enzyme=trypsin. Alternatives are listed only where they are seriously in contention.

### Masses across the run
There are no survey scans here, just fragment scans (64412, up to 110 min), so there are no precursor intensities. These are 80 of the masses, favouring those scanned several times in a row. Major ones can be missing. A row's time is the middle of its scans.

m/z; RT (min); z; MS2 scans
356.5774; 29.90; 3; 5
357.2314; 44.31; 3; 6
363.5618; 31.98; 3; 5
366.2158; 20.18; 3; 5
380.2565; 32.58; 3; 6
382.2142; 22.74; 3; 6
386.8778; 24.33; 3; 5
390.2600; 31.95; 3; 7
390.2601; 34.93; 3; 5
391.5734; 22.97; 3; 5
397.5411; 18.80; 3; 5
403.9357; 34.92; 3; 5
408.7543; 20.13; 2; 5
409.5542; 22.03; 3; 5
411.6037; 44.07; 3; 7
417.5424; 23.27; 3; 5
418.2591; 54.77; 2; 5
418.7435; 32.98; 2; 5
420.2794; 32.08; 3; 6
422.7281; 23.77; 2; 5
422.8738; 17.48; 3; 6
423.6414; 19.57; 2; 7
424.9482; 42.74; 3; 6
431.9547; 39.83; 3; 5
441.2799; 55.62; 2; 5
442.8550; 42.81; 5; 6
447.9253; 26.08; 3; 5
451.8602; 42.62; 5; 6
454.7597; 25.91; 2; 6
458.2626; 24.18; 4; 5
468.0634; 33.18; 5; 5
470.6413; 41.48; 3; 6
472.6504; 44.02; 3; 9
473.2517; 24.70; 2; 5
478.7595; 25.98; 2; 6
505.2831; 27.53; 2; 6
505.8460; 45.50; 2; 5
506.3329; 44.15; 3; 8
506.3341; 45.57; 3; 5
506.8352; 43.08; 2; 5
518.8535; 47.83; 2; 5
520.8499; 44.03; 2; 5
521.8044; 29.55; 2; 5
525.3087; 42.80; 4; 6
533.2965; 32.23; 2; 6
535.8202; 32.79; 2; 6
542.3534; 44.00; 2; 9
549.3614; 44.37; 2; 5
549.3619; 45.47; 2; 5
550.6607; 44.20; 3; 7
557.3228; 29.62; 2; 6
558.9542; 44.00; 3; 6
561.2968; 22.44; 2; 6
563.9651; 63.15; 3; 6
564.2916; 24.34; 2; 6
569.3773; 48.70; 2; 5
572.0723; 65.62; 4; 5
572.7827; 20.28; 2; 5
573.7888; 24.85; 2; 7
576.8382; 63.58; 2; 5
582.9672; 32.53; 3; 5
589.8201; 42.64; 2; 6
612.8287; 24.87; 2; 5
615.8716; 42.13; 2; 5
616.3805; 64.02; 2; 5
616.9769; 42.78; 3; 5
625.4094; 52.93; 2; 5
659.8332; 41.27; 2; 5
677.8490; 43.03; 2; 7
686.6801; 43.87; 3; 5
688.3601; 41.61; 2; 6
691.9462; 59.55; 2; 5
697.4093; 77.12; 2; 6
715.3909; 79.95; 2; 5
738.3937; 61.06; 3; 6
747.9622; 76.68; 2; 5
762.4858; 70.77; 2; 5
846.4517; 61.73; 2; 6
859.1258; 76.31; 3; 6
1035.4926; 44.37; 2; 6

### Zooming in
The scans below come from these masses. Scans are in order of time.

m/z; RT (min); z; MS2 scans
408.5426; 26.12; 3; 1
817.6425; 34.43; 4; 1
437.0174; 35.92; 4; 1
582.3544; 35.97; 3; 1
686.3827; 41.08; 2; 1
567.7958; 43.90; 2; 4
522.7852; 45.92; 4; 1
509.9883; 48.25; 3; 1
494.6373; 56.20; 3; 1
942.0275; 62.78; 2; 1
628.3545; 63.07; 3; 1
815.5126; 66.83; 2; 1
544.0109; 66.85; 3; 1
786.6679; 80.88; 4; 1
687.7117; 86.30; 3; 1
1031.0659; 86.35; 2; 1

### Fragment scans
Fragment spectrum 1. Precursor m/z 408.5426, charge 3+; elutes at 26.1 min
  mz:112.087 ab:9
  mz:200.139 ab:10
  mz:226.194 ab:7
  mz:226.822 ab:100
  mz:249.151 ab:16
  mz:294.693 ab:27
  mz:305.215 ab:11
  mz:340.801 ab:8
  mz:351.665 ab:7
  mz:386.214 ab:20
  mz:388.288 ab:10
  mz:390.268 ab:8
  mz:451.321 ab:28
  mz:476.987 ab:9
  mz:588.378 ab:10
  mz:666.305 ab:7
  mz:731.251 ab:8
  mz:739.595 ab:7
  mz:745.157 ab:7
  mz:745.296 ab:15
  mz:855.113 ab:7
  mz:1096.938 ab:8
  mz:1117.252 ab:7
Match: no peptide assigned

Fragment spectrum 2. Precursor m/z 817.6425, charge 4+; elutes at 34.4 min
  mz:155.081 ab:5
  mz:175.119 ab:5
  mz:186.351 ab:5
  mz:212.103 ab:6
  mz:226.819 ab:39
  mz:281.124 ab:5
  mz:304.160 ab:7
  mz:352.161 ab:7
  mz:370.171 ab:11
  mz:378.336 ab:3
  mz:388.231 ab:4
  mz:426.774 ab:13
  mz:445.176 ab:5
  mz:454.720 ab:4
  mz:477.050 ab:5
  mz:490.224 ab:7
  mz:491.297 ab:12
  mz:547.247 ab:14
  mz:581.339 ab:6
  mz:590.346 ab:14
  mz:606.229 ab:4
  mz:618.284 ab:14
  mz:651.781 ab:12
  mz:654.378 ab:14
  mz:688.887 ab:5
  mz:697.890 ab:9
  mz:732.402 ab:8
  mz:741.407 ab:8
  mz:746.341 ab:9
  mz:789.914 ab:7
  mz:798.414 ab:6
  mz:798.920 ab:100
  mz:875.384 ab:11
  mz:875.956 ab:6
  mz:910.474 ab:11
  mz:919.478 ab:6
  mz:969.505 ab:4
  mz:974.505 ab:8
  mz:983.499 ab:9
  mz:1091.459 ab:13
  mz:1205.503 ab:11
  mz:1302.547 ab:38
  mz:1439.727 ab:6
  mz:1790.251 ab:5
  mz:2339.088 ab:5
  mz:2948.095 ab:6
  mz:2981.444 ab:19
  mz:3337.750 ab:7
Match: (tmtpro)-K(tmtpro)DEPTQSSDPGSQPNSEEQAGGEER
ID confidence: 99%
Interpreted peaks: y1 (175.119); y2 (304.160); y4 (490.224); y5 (547.247); y6 (618.284); y7 (746.341); y8 (875.384); y10 (1091.459); y11 (1205.503); y12 (1302.547); y12 2+ (651.781); b2 2+ (426.774); b3 2+ (491.297); b5 2+ (590.346); b6 2+ (654.378); b7 2+ (697.890); b8 2+ (741.407); b9 2+ (798.920); b11 2+ (875.956); b12 2+ (919.478); b13 2+ (983.499); b5-H2O 2+ (581.339); b7-H2O 2+ (688.887); b8-H2O 2+ (732.402); b9-H2O 2+ (789.914); b12-H2O 2+ (910.474); b13-H2O 2+ (974.505); int PG (155.081); int PN (212.103); int PGSQ (370.171)

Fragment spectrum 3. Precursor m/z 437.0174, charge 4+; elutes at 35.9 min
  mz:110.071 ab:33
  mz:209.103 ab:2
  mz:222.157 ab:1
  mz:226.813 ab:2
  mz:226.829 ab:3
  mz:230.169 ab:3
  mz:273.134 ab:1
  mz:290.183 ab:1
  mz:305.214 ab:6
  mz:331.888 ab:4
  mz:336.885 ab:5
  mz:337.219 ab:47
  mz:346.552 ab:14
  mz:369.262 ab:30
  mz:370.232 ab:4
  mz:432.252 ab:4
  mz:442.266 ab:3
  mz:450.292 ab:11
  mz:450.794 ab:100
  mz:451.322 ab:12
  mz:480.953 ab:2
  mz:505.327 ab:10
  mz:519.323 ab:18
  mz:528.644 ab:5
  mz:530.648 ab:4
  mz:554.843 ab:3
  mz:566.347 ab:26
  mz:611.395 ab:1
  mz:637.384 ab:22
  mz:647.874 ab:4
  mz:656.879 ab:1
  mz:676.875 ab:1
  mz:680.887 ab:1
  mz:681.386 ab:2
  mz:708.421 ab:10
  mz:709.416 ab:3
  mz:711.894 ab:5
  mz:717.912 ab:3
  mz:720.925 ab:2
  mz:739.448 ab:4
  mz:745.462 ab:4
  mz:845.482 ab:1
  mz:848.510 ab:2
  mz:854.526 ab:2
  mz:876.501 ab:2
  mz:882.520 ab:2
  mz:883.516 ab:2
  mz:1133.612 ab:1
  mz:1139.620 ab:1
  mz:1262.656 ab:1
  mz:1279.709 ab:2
Match: (tmtpro)-K(tmtpro)YHAADK(tmtpro)
ID confidence: 99%
Interpreted peaks: y1 (451.322); y2 (566.347); y3 (637.384); y4 (708.421); y5 (845.482); b1 2+ (369.262); b2 2+ (450.794); b3 2+ (519.323); b3 3+ (346.552); b4 2+ (554.843); b4 3+ (370.232); b6 2+ (647.874); b6 3+ (432.252); int HA (209.103); immonium H (110.071); cleaved tag (305.214)

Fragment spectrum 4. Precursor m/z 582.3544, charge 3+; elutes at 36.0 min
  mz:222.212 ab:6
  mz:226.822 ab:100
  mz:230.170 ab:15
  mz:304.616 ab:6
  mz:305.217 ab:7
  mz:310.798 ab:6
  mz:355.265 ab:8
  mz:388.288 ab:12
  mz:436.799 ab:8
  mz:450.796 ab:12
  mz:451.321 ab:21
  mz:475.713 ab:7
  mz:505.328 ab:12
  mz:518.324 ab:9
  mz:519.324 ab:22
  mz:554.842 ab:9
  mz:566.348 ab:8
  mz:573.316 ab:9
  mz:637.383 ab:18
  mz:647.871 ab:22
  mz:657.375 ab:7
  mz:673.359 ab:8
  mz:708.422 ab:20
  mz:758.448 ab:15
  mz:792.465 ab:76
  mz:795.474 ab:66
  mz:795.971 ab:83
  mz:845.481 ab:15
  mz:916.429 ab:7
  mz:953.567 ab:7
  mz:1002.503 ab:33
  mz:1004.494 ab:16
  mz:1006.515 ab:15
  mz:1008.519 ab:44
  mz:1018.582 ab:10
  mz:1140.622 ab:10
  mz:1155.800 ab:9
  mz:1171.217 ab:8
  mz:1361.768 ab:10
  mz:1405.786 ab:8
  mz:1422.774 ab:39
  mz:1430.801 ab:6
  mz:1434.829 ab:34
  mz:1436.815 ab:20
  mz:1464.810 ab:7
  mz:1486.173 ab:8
Same neutral mass as scan 3, at another charge and at about the same time. Shared peaks include scan 3's b3 2+, b4 2+, b6 2+, y1, y2, y3, y4 and y5.
Match: (tmtpro)-K(tmtpro)YHAADK(tmtpro)
ID confidence: 99%
Interpreted peaks: y1 (451.321); y2 (566.348); y3 (637.383); y4 (708.422); y5 (845.481); b2 2+ (450.796); b3 2+ (519.324); b4 2+ (554.842); b6 2+ (647.871); cleaved tag (305.217)

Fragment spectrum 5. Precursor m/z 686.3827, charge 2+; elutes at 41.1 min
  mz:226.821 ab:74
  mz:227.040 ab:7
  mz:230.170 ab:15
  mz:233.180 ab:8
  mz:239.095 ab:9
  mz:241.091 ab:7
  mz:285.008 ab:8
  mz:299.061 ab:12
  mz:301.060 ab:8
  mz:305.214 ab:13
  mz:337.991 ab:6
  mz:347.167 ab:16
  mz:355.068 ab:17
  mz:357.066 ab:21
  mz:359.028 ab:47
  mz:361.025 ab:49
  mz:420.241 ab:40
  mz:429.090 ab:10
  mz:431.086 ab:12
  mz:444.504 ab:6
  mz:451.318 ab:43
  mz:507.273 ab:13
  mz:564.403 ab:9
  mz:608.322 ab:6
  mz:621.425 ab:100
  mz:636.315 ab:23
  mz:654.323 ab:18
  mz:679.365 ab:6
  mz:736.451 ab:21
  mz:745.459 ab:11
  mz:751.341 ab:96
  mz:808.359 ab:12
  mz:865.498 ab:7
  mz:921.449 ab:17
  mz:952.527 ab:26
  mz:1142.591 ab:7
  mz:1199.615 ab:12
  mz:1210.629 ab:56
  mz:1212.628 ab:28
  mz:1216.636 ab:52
Match: (tmtpro)-DSEN(deam)GIK(tmtpro)
ID confidence: 99%
Interpreted peaks: y1 (451.318); y2 (564.403); y3 (621.425); y4 (736.451); y5 (865.498); y6 (952.527); b1 (420.241); b2 (507.273); b3 (636.315); b4 (751.341); b5 (808.359); b6 (921.449); a3 (608.322); cleaved tag (305.214)

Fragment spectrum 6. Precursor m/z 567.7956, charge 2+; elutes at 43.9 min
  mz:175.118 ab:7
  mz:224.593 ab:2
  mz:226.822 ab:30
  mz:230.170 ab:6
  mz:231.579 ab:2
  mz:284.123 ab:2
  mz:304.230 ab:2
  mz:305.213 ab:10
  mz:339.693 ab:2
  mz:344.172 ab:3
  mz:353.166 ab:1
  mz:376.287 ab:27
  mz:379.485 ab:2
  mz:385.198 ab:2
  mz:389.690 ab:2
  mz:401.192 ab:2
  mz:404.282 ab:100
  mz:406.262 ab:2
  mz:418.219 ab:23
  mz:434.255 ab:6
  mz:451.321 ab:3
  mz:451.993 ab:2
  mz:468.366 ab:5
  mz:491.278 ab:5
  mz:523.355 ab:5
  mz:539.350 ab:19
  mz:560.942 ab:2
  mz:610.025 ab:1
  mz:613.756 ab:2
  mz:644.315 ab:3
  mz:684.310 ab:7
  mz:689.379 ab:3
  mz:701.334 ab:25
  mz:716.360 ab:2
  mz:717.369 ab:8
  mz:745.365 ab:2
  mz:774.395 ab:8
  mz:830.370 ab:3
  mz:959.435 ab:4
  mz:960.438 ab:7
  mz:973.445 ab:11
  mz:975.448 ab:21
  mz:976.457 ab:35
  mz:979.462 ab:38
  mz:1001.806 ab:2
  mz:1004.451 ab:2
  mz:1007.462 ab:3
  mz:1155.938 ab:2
Match: (tmtpro)-EGPEGWR
ID confidence: 99%
Interpreted peaks: y1 (175.118); y3 (418.219); y5 (644.315); y6 (701.334); b1 (434.255); b2 (491.278); b4 (717.369); b5 (774.395); y2-NH3 (344.172); y3-NH3 (401.192); y6-NH3 (684.310); a1 (406.262); a4 (689.379); int GPE (284.123); cleaved tag (305.213)

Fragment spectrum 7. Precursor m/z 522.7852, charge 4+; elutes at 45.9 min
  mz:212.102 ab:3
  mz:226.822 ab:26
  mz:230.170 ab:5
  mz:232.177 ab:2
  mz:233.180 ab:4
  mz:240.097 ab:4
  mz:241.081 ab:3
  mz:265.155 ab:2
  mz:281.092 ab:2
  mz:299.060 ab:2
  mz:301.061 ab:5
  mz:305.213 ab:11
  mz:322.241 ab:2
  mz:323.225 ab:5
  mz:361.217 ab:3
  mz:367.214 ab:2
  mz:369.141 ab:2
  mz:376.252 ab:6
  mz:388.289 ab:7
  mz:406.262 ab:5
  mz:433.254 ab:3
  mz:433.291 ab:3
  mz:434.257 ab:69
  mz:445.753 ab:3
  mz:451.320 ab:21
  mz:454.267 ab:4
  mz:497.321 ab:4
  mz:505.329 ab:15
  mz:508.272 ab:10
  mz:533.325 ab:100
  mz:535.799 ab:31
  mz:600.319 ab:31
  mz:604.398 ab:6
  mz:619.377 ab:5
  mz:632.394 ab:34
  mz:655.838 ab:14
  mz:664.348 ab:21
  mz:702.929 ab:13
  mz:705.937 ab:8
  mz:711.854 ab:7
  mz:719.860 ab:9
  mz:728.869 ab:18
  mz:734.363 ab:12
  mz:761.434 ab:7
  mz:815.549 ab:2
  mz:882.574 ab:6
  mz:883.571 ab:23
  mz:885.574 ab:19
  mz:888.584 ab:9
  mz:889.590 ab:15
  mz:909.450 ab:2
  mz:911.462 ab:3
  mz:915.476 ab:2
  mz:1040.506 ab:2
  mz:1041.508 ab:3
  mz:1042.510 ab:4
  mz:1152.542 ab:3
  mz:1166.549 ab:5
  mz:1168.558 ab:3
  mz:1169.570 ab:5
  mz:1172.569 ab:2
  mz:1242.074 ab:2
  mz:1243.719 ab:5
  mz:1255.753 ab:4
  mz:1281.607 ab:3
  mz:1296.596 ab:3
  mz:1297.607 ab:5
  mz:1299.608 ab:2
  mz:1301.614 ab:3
Match: (tmtpro)-EVVEQEYRDQGK(tmtpro)
ID confidence: 99%
Interpreted peaks: y1 (451.320); y5 2+ (454.267); y6 2+ (535.799); y7 2+ (600.319); y8 2+ (664.348); y9 2+ (728.869); b1 (434.257); b2 (533.325); b3 (632.394); b4 (761.434); y3-NH3 (619.377); y4-H2O 2+ (367.214); y5-NH3 2+ (445.753); y8-NH3 2+ (655.838); y9-H2O 2+ (719.860); a1 (406.262); a2 (505.329); a3 (604.398); cleaved tag (305.213)

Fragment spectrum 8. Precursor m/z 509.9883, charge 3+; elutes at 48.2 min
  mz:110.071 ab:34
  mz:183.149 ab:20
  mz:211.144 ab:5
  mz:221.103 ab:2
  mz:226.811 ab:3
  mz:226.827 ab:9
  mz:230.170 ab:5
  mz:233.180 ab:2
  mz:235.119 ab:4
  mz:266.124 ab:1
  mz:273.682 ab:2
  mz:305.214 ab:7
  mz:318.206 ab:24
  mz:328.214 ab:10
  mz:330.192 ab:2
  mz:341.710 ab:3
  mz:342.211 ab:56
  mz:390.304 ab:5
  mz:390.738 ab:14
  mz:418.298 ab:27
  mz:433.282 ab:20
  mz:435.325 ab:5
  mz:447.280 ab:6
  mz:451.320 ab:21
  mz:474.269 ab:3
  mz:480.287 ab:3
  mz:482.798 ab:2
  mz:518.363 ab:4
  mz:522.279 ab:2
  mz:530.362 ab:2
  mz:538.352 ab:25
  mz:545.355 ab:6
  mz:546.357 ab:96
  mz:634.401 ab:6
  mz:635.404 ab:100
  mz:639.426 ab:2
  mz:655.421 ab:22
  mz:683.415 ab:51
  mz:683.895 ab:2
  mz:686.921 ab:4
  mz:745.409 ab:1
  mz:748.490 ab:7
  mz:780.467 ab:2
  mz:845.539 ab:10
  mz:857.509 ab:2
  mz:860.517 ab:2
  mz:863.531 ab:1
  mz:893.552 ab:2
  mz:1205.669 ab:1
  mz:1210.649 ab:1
Match: (tmtpro)-IQHPLPSK(tmtpro)
ID confidence: 99%
Interpreted peaks: y1 (451.320); y2 (538.352); y3 (635.404); y3 2+ (318.206); y4 (748.490); y5 (845.539); b1 (418.298); b2 (546.357); b3 (683.415); b3 2+ (342.211); b4 (780.467); b4 2+ (390.738); b5 (893.552); b5 2+ (447.280); y6-H2O 2+ (482.798); a1 (390.304); a2 (518.363); a3 (655.421); int PL-CO (183.149); int PL (211.144); int HP (235.119); int QH (266.124); immonium H (110.071); cleaved tag (305.214)

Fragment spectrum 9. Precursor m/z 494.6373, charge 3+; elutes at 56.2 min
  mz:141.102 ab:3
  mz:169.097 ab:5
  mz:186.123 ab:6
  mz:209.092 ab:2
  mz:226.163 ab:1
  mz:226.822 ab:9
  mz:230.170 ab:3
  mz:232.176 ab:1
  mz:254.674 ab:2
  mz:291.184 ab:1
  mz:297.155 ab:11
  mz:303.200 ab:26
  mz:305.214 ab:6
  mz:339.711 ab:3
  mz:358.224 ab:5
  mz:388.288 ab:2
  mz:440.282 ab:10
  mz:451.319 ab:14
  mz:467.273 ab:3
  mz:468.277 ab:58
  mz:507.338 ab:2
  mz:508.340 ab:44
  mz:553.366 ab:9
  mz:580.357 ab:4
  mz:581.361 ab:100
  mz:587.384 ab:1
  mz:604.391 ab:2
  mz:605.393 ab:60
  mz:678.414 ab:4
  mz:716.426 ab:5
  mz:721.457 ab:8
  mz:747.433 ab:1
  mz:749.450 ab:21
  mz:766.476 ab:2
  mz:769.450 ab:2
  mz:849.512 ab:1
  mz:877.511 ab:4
Match: (tmtpro)-YLPAQPGK(tmtpro)
ID confidence: 99%
Interpreted peaks: y1 (451.319); y1 2+ (226.163); y2 (508.340); y2 2+ (254.674); y3 (605.393); y3 2+ (303.200); b1 (468.277); b2 (581.361); b3 (678.414); b4 (749.450); b5 (877.511); y3-H2O (587.384); y4-NH3 (716.426); a1 (440.282); a2 (553.366); a4 (721.457); a5 (849.512); int PA-CO (141.102); int PA (169.097); int PAQ (297.155); cleaved tag (305.214)

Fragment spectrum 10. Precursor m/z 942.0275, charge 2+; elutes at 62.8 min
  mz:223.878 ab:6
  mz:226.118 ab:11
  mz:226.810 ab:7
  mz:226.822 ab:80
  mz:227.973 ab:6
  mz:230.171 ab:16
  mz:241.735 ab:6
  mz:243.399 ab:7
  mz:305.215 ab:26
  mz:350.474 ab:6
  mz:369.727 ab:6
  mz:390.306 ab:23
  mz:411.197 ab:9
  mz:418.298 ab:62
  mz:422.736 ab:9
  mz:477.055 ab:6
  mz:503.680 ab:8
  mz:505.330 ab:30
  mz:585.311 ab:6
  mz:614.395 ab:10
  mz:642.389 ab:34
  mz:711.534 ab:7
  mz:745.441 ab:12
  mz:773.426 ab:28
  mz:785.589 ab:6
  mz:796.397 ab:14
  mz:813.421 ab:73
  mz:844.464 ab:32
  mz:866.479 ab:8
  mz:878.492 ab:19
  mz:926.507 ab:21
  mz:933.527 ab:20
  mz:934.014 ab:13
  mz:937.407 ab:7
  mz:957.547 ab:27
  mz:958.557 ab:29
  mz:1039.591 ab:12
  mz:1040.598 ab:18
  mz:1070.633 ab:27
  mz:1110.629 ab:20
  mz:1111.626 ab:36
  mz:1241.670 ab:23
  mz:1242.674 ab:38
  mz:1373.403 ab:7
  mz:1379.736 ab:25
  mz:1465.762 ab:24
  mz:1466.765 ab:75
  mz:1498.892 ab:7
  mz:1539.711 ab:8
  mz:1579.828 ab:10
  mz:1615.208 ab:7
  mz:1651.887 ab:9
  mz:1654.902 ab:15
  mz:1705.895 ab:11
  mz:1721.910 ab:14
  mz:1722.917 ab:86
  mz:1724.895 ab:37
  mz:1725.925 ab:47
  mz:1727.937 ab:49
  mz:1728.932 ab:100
Match: (tmtpro)-ISHMALLPQGQVER
ID confidence: 99%
Interpreted peaks: y7 (813.421); y8 (926.507); y9 (1039.591); y10 (1110.629); y11 (1241.670); y13 (1465.762); b1 (418.298); b2 (505.330); b3 (642.389); b4 (773.426); b5 (844.464); b6 (957.547); b7 (1070.633); y7-NH3 (796.397); a1 (390.306); a3 (614.395); p-NH3 2+ (933.527); int PQGQ (411.197); cleaved tag (305.215); b6 iso1 (958.557)

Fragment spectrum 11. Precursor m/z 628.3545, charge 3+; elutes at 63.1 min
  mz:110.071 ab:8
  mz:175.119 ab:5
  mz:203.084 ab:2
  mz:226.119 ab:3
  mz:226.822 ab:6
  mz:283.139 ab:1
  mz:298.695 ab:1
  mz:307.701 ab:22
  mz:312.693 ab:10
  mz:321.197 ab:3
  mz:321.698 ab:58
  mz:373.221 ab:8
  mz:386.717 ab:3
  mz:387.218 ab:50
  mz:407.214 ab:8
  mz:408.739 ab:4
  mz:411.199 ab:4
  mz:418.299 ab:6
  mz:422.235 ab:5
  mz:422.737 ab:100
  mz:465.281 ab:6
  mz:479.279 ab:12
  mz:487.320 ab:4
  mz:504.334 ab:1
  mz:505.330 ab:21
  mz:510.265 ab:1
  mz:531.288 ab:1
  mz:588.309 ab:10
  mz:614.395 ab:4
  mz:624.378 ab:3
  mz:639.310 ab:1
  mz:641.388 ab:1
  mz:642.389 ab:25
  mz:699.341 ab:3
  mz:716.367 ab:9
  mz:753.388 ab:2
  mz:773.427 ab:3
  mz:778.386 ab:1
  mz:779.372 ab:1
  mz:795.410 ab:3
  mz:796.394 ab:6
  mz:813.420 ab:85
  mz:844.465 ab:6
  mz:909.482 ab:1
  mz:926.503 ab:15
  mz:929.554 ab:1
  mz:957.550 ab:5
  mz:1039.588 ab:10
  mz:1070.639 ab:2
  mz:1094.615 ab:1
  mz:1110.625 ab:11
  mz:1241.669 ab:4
The same neutral mass as scan 10, in a different charge state and at about the same time. Recurring here: scan 10's b5, b6, b7, y7, y8, y9, y10 and y11.
Match: (tmtpro)-ISHMALLPQGQVER
ID confidence: 99%
Interpreted peaks: y1 (175.119); y4 (531.288); y5 (588.309); y6 (716.367); y7 (813.420); y7 2+ (407.214); y8 (926.503); y9 (1039.588); y10 (1110.625); y11 (1241.669); b1 (418.299); b2 (505.330); b3 (642.389); b3 2+ (321.698); b4 (773.427); b4 2+ (387.218); b5 (844.465); b5 2+ (422.737); b6 (957.550); b6 2+ (479.279); b7 (1070.639); y6-NH3 (699.341); y7-H2O (795.410); y7-NH3 (796.394); y8-NH3 (909.482); b2-H2O (487.320); b3-H2O (624.378); b3-H2O 2+ (312.693); a3 (614.395); a6 (929.554); int MA (203.084); int PQ (226.119); int PQG (283.139); int PQGQ (411.199); int PQGQV (510.265); int PQGQVE (639.310); immonium H (110.071)

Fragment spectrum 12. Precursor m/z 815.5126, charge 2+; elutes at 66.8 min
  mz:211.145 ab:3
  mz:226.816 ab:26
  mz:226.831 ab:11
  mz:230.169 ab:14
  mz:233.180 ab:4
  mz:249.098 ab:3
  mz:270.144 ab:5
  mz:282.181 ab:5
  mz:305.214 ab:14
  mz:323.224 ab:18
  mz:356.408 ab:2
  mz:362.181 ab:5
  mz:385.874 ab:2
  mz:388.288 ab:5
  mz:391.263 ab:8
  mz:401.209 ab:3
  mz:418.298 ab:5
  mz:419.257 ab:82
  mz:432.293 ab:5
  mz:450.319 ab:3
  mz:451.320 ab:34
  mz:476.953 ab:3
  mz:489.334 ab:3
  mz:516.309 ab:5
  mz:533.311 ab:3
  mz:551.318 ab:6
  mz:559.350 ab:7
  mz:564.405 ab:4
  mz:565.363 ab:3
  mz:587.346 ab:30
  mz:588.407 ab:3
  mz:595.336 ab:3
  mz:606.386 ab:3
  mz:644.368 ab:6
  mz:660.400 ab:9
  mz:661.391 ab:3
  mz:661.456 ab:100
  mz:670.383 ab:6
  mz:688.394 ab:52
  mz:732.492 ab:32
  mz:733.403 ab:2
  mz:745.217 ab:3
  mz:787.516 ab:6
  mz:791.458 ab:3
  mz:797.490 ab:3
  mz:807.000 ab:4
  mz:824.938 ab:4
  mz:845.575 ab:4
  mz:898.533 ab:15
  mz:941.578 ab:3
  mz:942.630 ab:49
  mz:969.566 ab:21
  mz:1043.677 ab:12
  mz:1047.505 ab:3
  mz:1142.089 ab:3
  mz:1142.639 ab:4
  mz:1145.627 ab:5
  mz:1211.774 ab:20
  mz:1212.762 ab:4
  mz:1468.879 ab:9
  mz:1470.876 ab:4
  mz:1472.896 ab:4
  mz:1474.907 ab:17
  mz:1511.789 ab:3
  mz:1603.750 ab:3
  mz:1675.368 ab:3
Match: (tmtpro)-NPATPLAPLK(tmtpro)
ID confidence: 99%
Interpreted peaks: y1 (451.320); y2 (564.405); y3 (661.456); y4 (732.492); y5 (845.575); y6 (942.630); y7 (1043.677); y9 (1211.774); y9 2+ (606.386); b1 (419.257); b2 (516.309); b3 (587.346); b4 (688.394); b6 (898.533); b7 (969.566); b4-H2O (670.383); a1 (391.263); a3 (559.350); a4 (660.400); a7 (941.578); p-NH3 2+ (807.000); int PL (211.145); int PAT (270.144); int PLA (282.181); int PATPLA (551.318); cleaved tag (305.214)

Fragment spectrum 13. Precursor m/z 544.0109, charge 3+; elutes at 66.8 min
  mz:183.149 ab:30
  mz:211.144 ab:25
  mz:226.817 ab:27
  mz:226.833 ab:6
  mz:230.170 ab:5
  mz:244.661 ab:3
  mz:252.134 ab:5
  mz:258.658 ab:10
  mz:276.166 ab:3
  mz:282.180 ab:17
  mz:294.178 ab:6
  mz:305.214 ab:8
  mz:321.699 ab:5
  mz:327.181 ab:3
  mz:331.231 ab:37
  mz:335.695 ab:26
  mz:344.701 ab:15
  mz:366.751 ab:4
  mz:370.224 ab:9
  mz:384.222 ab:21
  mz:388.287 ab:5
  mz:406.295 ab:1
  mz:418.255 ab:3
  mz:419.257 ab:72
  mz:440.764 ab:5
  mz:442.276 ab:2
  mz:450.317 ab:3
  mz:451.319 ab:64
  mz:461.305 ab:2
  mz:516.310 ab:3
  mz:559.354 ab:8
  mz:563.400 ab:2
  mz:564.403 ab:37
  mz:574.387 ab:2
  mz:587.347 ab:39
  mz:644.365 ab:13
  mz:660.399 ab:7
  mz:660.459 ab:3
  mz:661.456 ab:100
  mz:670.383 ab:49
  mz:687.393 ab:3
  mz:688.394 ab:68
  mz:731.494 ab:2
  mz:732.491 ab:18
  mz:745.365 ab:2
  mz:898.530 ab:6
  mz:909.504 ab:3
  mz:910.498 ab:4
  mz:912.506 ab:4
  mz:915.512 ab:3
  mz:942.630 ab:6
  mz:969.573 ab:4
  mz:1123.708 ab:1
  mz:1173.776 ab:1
The same neutral mass as scan 12, in a different charge state and at about the same time. The peaks in common include scan 12's b4, b6, b7, y1, y2, y3, y4 and y6.
Match: (tmtpro)-NPATPLAPLK(tmtpro)
ID confidence: 99%
Interpreted peaks: y1 (451.319); y2 (564.403); y3 (661.456); y3 2+ (331.231); y4 (732.491); y4 2+ (366.751); y6 (942.630); b1 (419.257); b2 (516.310); b3 (587.347); b4 (688.394); b6 (898.530); b7 (969.573); b4-H2O (670.383); a3 (559.354); a4 (660.399); int PL-CO (183.149); int PL (211.144); int PLA (282.180); cleaved tag (305.214)

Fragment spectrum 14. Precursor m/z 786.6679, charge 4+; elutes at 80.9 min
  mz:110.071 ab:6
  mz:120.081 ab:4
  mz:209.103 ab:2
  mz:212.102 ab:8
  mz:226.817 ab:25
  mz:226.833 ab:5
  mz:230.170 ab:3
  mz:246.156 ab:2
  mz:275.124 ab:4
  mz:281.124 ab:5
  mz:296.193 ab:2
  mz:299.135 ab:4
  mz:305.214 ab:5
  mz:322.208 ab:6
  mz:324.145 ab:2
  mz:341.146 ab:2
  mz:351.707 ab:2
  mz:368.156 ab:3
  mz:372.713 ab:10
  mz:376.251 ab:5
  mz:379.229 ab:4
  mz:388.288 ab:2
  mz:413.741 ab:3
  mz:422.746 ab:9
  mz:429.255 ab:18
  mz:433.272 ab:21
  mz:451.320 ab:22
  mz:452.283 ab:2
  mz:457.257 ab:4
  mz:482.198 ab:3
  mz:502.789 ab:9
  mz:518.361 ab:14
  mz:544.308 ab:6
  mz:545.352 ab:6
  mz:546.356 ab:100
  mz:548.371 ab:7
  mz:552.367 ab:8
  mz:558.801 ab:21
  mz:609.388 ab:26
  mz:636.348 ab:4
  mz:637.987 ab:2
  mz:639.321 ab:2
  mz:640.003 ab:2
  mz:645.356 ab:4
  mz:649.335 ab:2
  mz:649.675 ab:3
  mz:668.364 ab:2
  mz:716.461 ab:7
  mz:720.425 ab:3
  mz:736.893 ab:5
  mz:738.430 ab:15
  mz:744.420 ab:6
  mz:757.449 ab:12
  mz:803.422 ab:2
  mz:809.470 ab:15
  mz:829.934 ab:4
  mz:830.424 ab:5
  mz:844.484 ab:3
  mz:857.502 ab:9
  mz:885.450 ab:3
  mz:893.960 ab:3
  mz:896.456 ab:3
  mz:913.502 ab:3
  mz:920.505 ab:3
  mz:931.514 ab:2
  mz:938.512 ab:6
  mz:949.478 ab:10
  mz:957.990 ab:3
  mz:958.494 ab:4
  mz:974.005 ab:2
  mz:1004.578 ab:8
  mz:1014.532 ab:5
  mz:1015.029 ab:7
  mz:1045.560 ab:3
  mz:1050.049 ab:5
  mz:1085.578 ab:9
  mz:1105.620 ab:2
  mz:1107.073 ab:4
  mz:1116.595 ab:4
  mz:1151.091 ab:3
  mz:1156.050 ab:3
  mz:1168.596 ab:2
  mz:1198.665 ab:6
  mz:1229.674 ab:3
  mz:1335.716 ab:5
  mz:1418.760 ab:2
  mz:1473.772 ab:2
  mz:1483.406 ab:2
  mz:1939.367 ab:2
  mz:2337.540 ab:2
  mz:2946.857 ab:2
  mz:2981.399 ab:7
Match: (tmtpro)-AGLPNSSNALQQWHHLFEAEGTK(tmtpro)
ID confidence: 99%
Interpreted peaks: y1 (451.320); y2 (552.367); y3 (609.388); y4 (738.430); y5 (809.470); y6 (938.512); y7 (1085.578); y8 (1198.665); y9 (1335.716); y9 2+ (668.364); y10 2+ (736.893); y11 2+ (829.934); y12 2+ (893.960); y13 2+ (957.990); y14 2+ (1014.532); y15 2+ (1050.049); y16 2+ (1107.073); b1 (376.251); b2 (433.272); b3 (546.356); b5 (757.449); b6 (844.484); b7 (931.514); b8 (1045.560); b9 (1116.595); b10 (1229.674); b15 3+ (649.335); y3-H2O 2+ (296.193); y4-H2O (720.425); y6-H2O (920.505); y12-NH3 2+ (885.450); y13-NH3 2+ (949.478); b7-H2O (913.502); b14-NH3 2+ (896.456); a3 (518.361); int PN (212.102); int HH (275.124); int PNS-H2O (281.124); int PNS (299.135); int WH (324.145); immonium H (110.071); immonium F (120.081); cleaved tag (305.214); b15 3+ iso1 (649.675); y13 2+ iso1 (958.494); y14 2+ iso1 (1015.029)

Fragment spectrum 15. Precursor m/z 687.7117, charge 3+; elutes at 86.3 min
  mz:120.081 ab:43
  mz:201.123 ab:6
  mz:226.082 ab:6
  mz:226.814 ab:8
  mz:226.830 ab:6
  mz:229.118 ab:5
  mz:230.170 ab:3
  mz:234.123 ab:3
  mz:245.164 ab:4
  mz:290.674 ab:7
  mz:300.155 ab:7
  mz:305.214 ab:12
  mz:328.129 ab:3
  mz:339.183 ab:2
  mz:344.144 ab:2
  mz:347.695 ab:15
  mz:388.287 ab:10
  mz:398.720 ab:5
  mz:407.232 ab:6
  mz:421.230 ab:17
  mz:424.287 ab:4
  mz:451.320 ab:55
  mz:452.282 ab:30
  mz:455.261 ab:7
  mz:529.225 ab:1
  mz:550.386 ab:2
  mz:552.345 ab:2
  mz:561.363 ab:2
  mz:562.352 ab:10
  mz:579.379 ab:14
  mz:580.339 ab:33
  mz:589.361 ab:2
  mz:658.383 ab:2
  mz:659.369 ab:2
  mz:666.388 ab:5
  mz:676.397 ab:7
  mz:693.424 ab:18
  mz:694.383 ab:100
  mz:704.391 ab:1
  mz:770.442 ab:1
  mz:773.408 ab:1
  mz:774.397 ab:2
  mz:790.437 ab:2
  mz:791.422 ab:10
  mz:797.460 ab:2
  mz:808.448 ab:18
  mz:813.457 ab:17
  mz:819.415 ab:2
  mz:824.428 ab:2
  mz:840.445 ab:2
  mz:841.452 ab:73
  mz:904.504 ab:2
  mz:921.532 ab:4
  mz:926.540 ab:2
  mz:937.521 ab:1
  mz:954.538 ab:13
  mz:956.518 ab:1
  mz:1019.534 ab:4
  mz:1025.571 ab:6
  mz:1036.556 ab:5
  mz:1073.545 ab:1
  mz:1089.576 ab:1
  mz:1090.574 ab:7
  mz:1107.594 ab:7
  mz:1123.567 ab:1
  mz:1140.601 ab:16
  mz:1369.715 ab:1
Match: (tmtpro)-FQNFIADLDNQK(tmtpro)
ID confidence: 99%
Interpreted peaks: y1 (451.320); y2 (579.379); y3 (693.424); y4 (808.448); y5 (921.532); y6 (1036.556); y7 (1107.594); b1 (452.282); b2 (580.339); b3 (694.383); b4 (841.452); b5 (954.538); b6 (1025.571); b7 (1140.601); y2-H2O (561.363); y2-NH3 (562.352); y3-NH3 (676.397); y4-H2O (790.437); y4-NH3 (791.422); y5-NH3 (904.504); y6-NH3 (1019.534); y7-H2O (1089.576); y7-NH3 (1090.574); b4-NH3 (824.428); b7-NH3 (1123.567); a1 (424.287); a2 (552.345); a3 (666.388); a4 (813.457); a5 (926.540); int DL-CO (201.123); int DL (229.118); int IAD (300.155); int DLD (344.144); immonium F (120.081); cleaved tag (305.214)

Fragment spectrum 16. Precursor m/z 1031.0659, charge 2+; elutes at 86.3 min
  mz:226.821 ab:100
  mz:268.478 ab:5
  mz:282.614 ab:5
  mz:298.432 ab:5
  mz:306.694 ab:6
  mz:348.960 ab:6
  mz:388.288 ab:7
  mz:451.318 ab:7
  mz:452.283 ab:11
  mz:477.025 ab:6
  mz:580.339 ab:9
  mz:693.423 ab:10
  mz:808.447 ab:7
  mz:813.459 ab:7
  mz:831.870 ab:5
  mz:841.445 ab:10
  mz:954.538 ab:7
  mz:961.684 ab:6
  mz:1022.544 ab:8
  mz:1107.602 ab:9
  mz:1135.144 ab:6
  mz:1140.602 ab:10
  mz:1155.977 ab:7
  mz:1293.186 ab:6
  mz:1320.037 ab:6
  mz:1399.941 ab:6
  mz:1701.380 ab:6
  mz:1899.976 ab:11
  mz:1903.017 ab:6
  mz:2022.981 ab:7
The same neutral mass as scan 15, in a different charge state and at about the same time. Recurring here: scan 15's b2, b4, b5, b7, y1, y3, y4 and y7.
Match: (tmtpro)-FQNFIADLDNQK(tmtpro)
ID confidence: 99%
Interpreted peaks: y1 (451.318); y3 (693.423); y4 (808.447); y7 (1107.602); b1 (452.283); b2 (580.339); b4 (841.445); b5 (954.538); b7 (1140.602); a4 (813.459); p-NH3 2+ (1022.544)

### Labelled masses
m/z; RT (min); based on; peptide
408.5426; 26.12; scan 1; no label
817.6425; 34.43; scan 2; (tmtpro)-K(tmtpro)DEPTQSSDPGSQPNSEEQAGGEER
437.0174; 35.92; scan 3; (tmtpro)-K(tmtpro)YHAADK(tmtpro)
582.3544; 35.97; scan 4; (tmtpro)-K(tmtpro)YHAADK(tmtpro)
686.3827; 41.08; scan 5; (tmtpro)-DSEN(deam)GIK(tmtpro)
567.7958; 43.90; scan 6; (tmtpro)-EGPEGWR
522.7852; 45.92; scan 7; (tmtpro)-EVVEQEYRDQGK(tmtpro)
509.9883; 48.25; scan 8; (tmtpro)-IQHPLPSK(tmtpro)
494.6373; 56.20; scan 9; (tmtpro)-YLPAQPGK(tmtpro)
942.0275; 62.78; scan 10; (tmtpro)-ISHMALLPQGQVER
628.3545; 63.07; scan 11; (tmtpro)-ISHMALLPQGQVER
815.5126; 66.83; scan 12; (tmtpro)-NPATPLAPLK(tmtpro)
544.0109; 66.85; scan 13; (tmtpro)-NPATPLAPLK(tmtpro)
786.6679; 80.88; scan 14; (tmtpro)-AGLPNSSNALQQWHHLFEAEGTK(tmtpro)
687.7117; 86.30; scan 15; (tmtpro)-FQNFIADLDNQK(tmtpro)
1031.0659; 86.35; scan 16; (tmtpro)-FQNFIADLDNQK(tmtpro)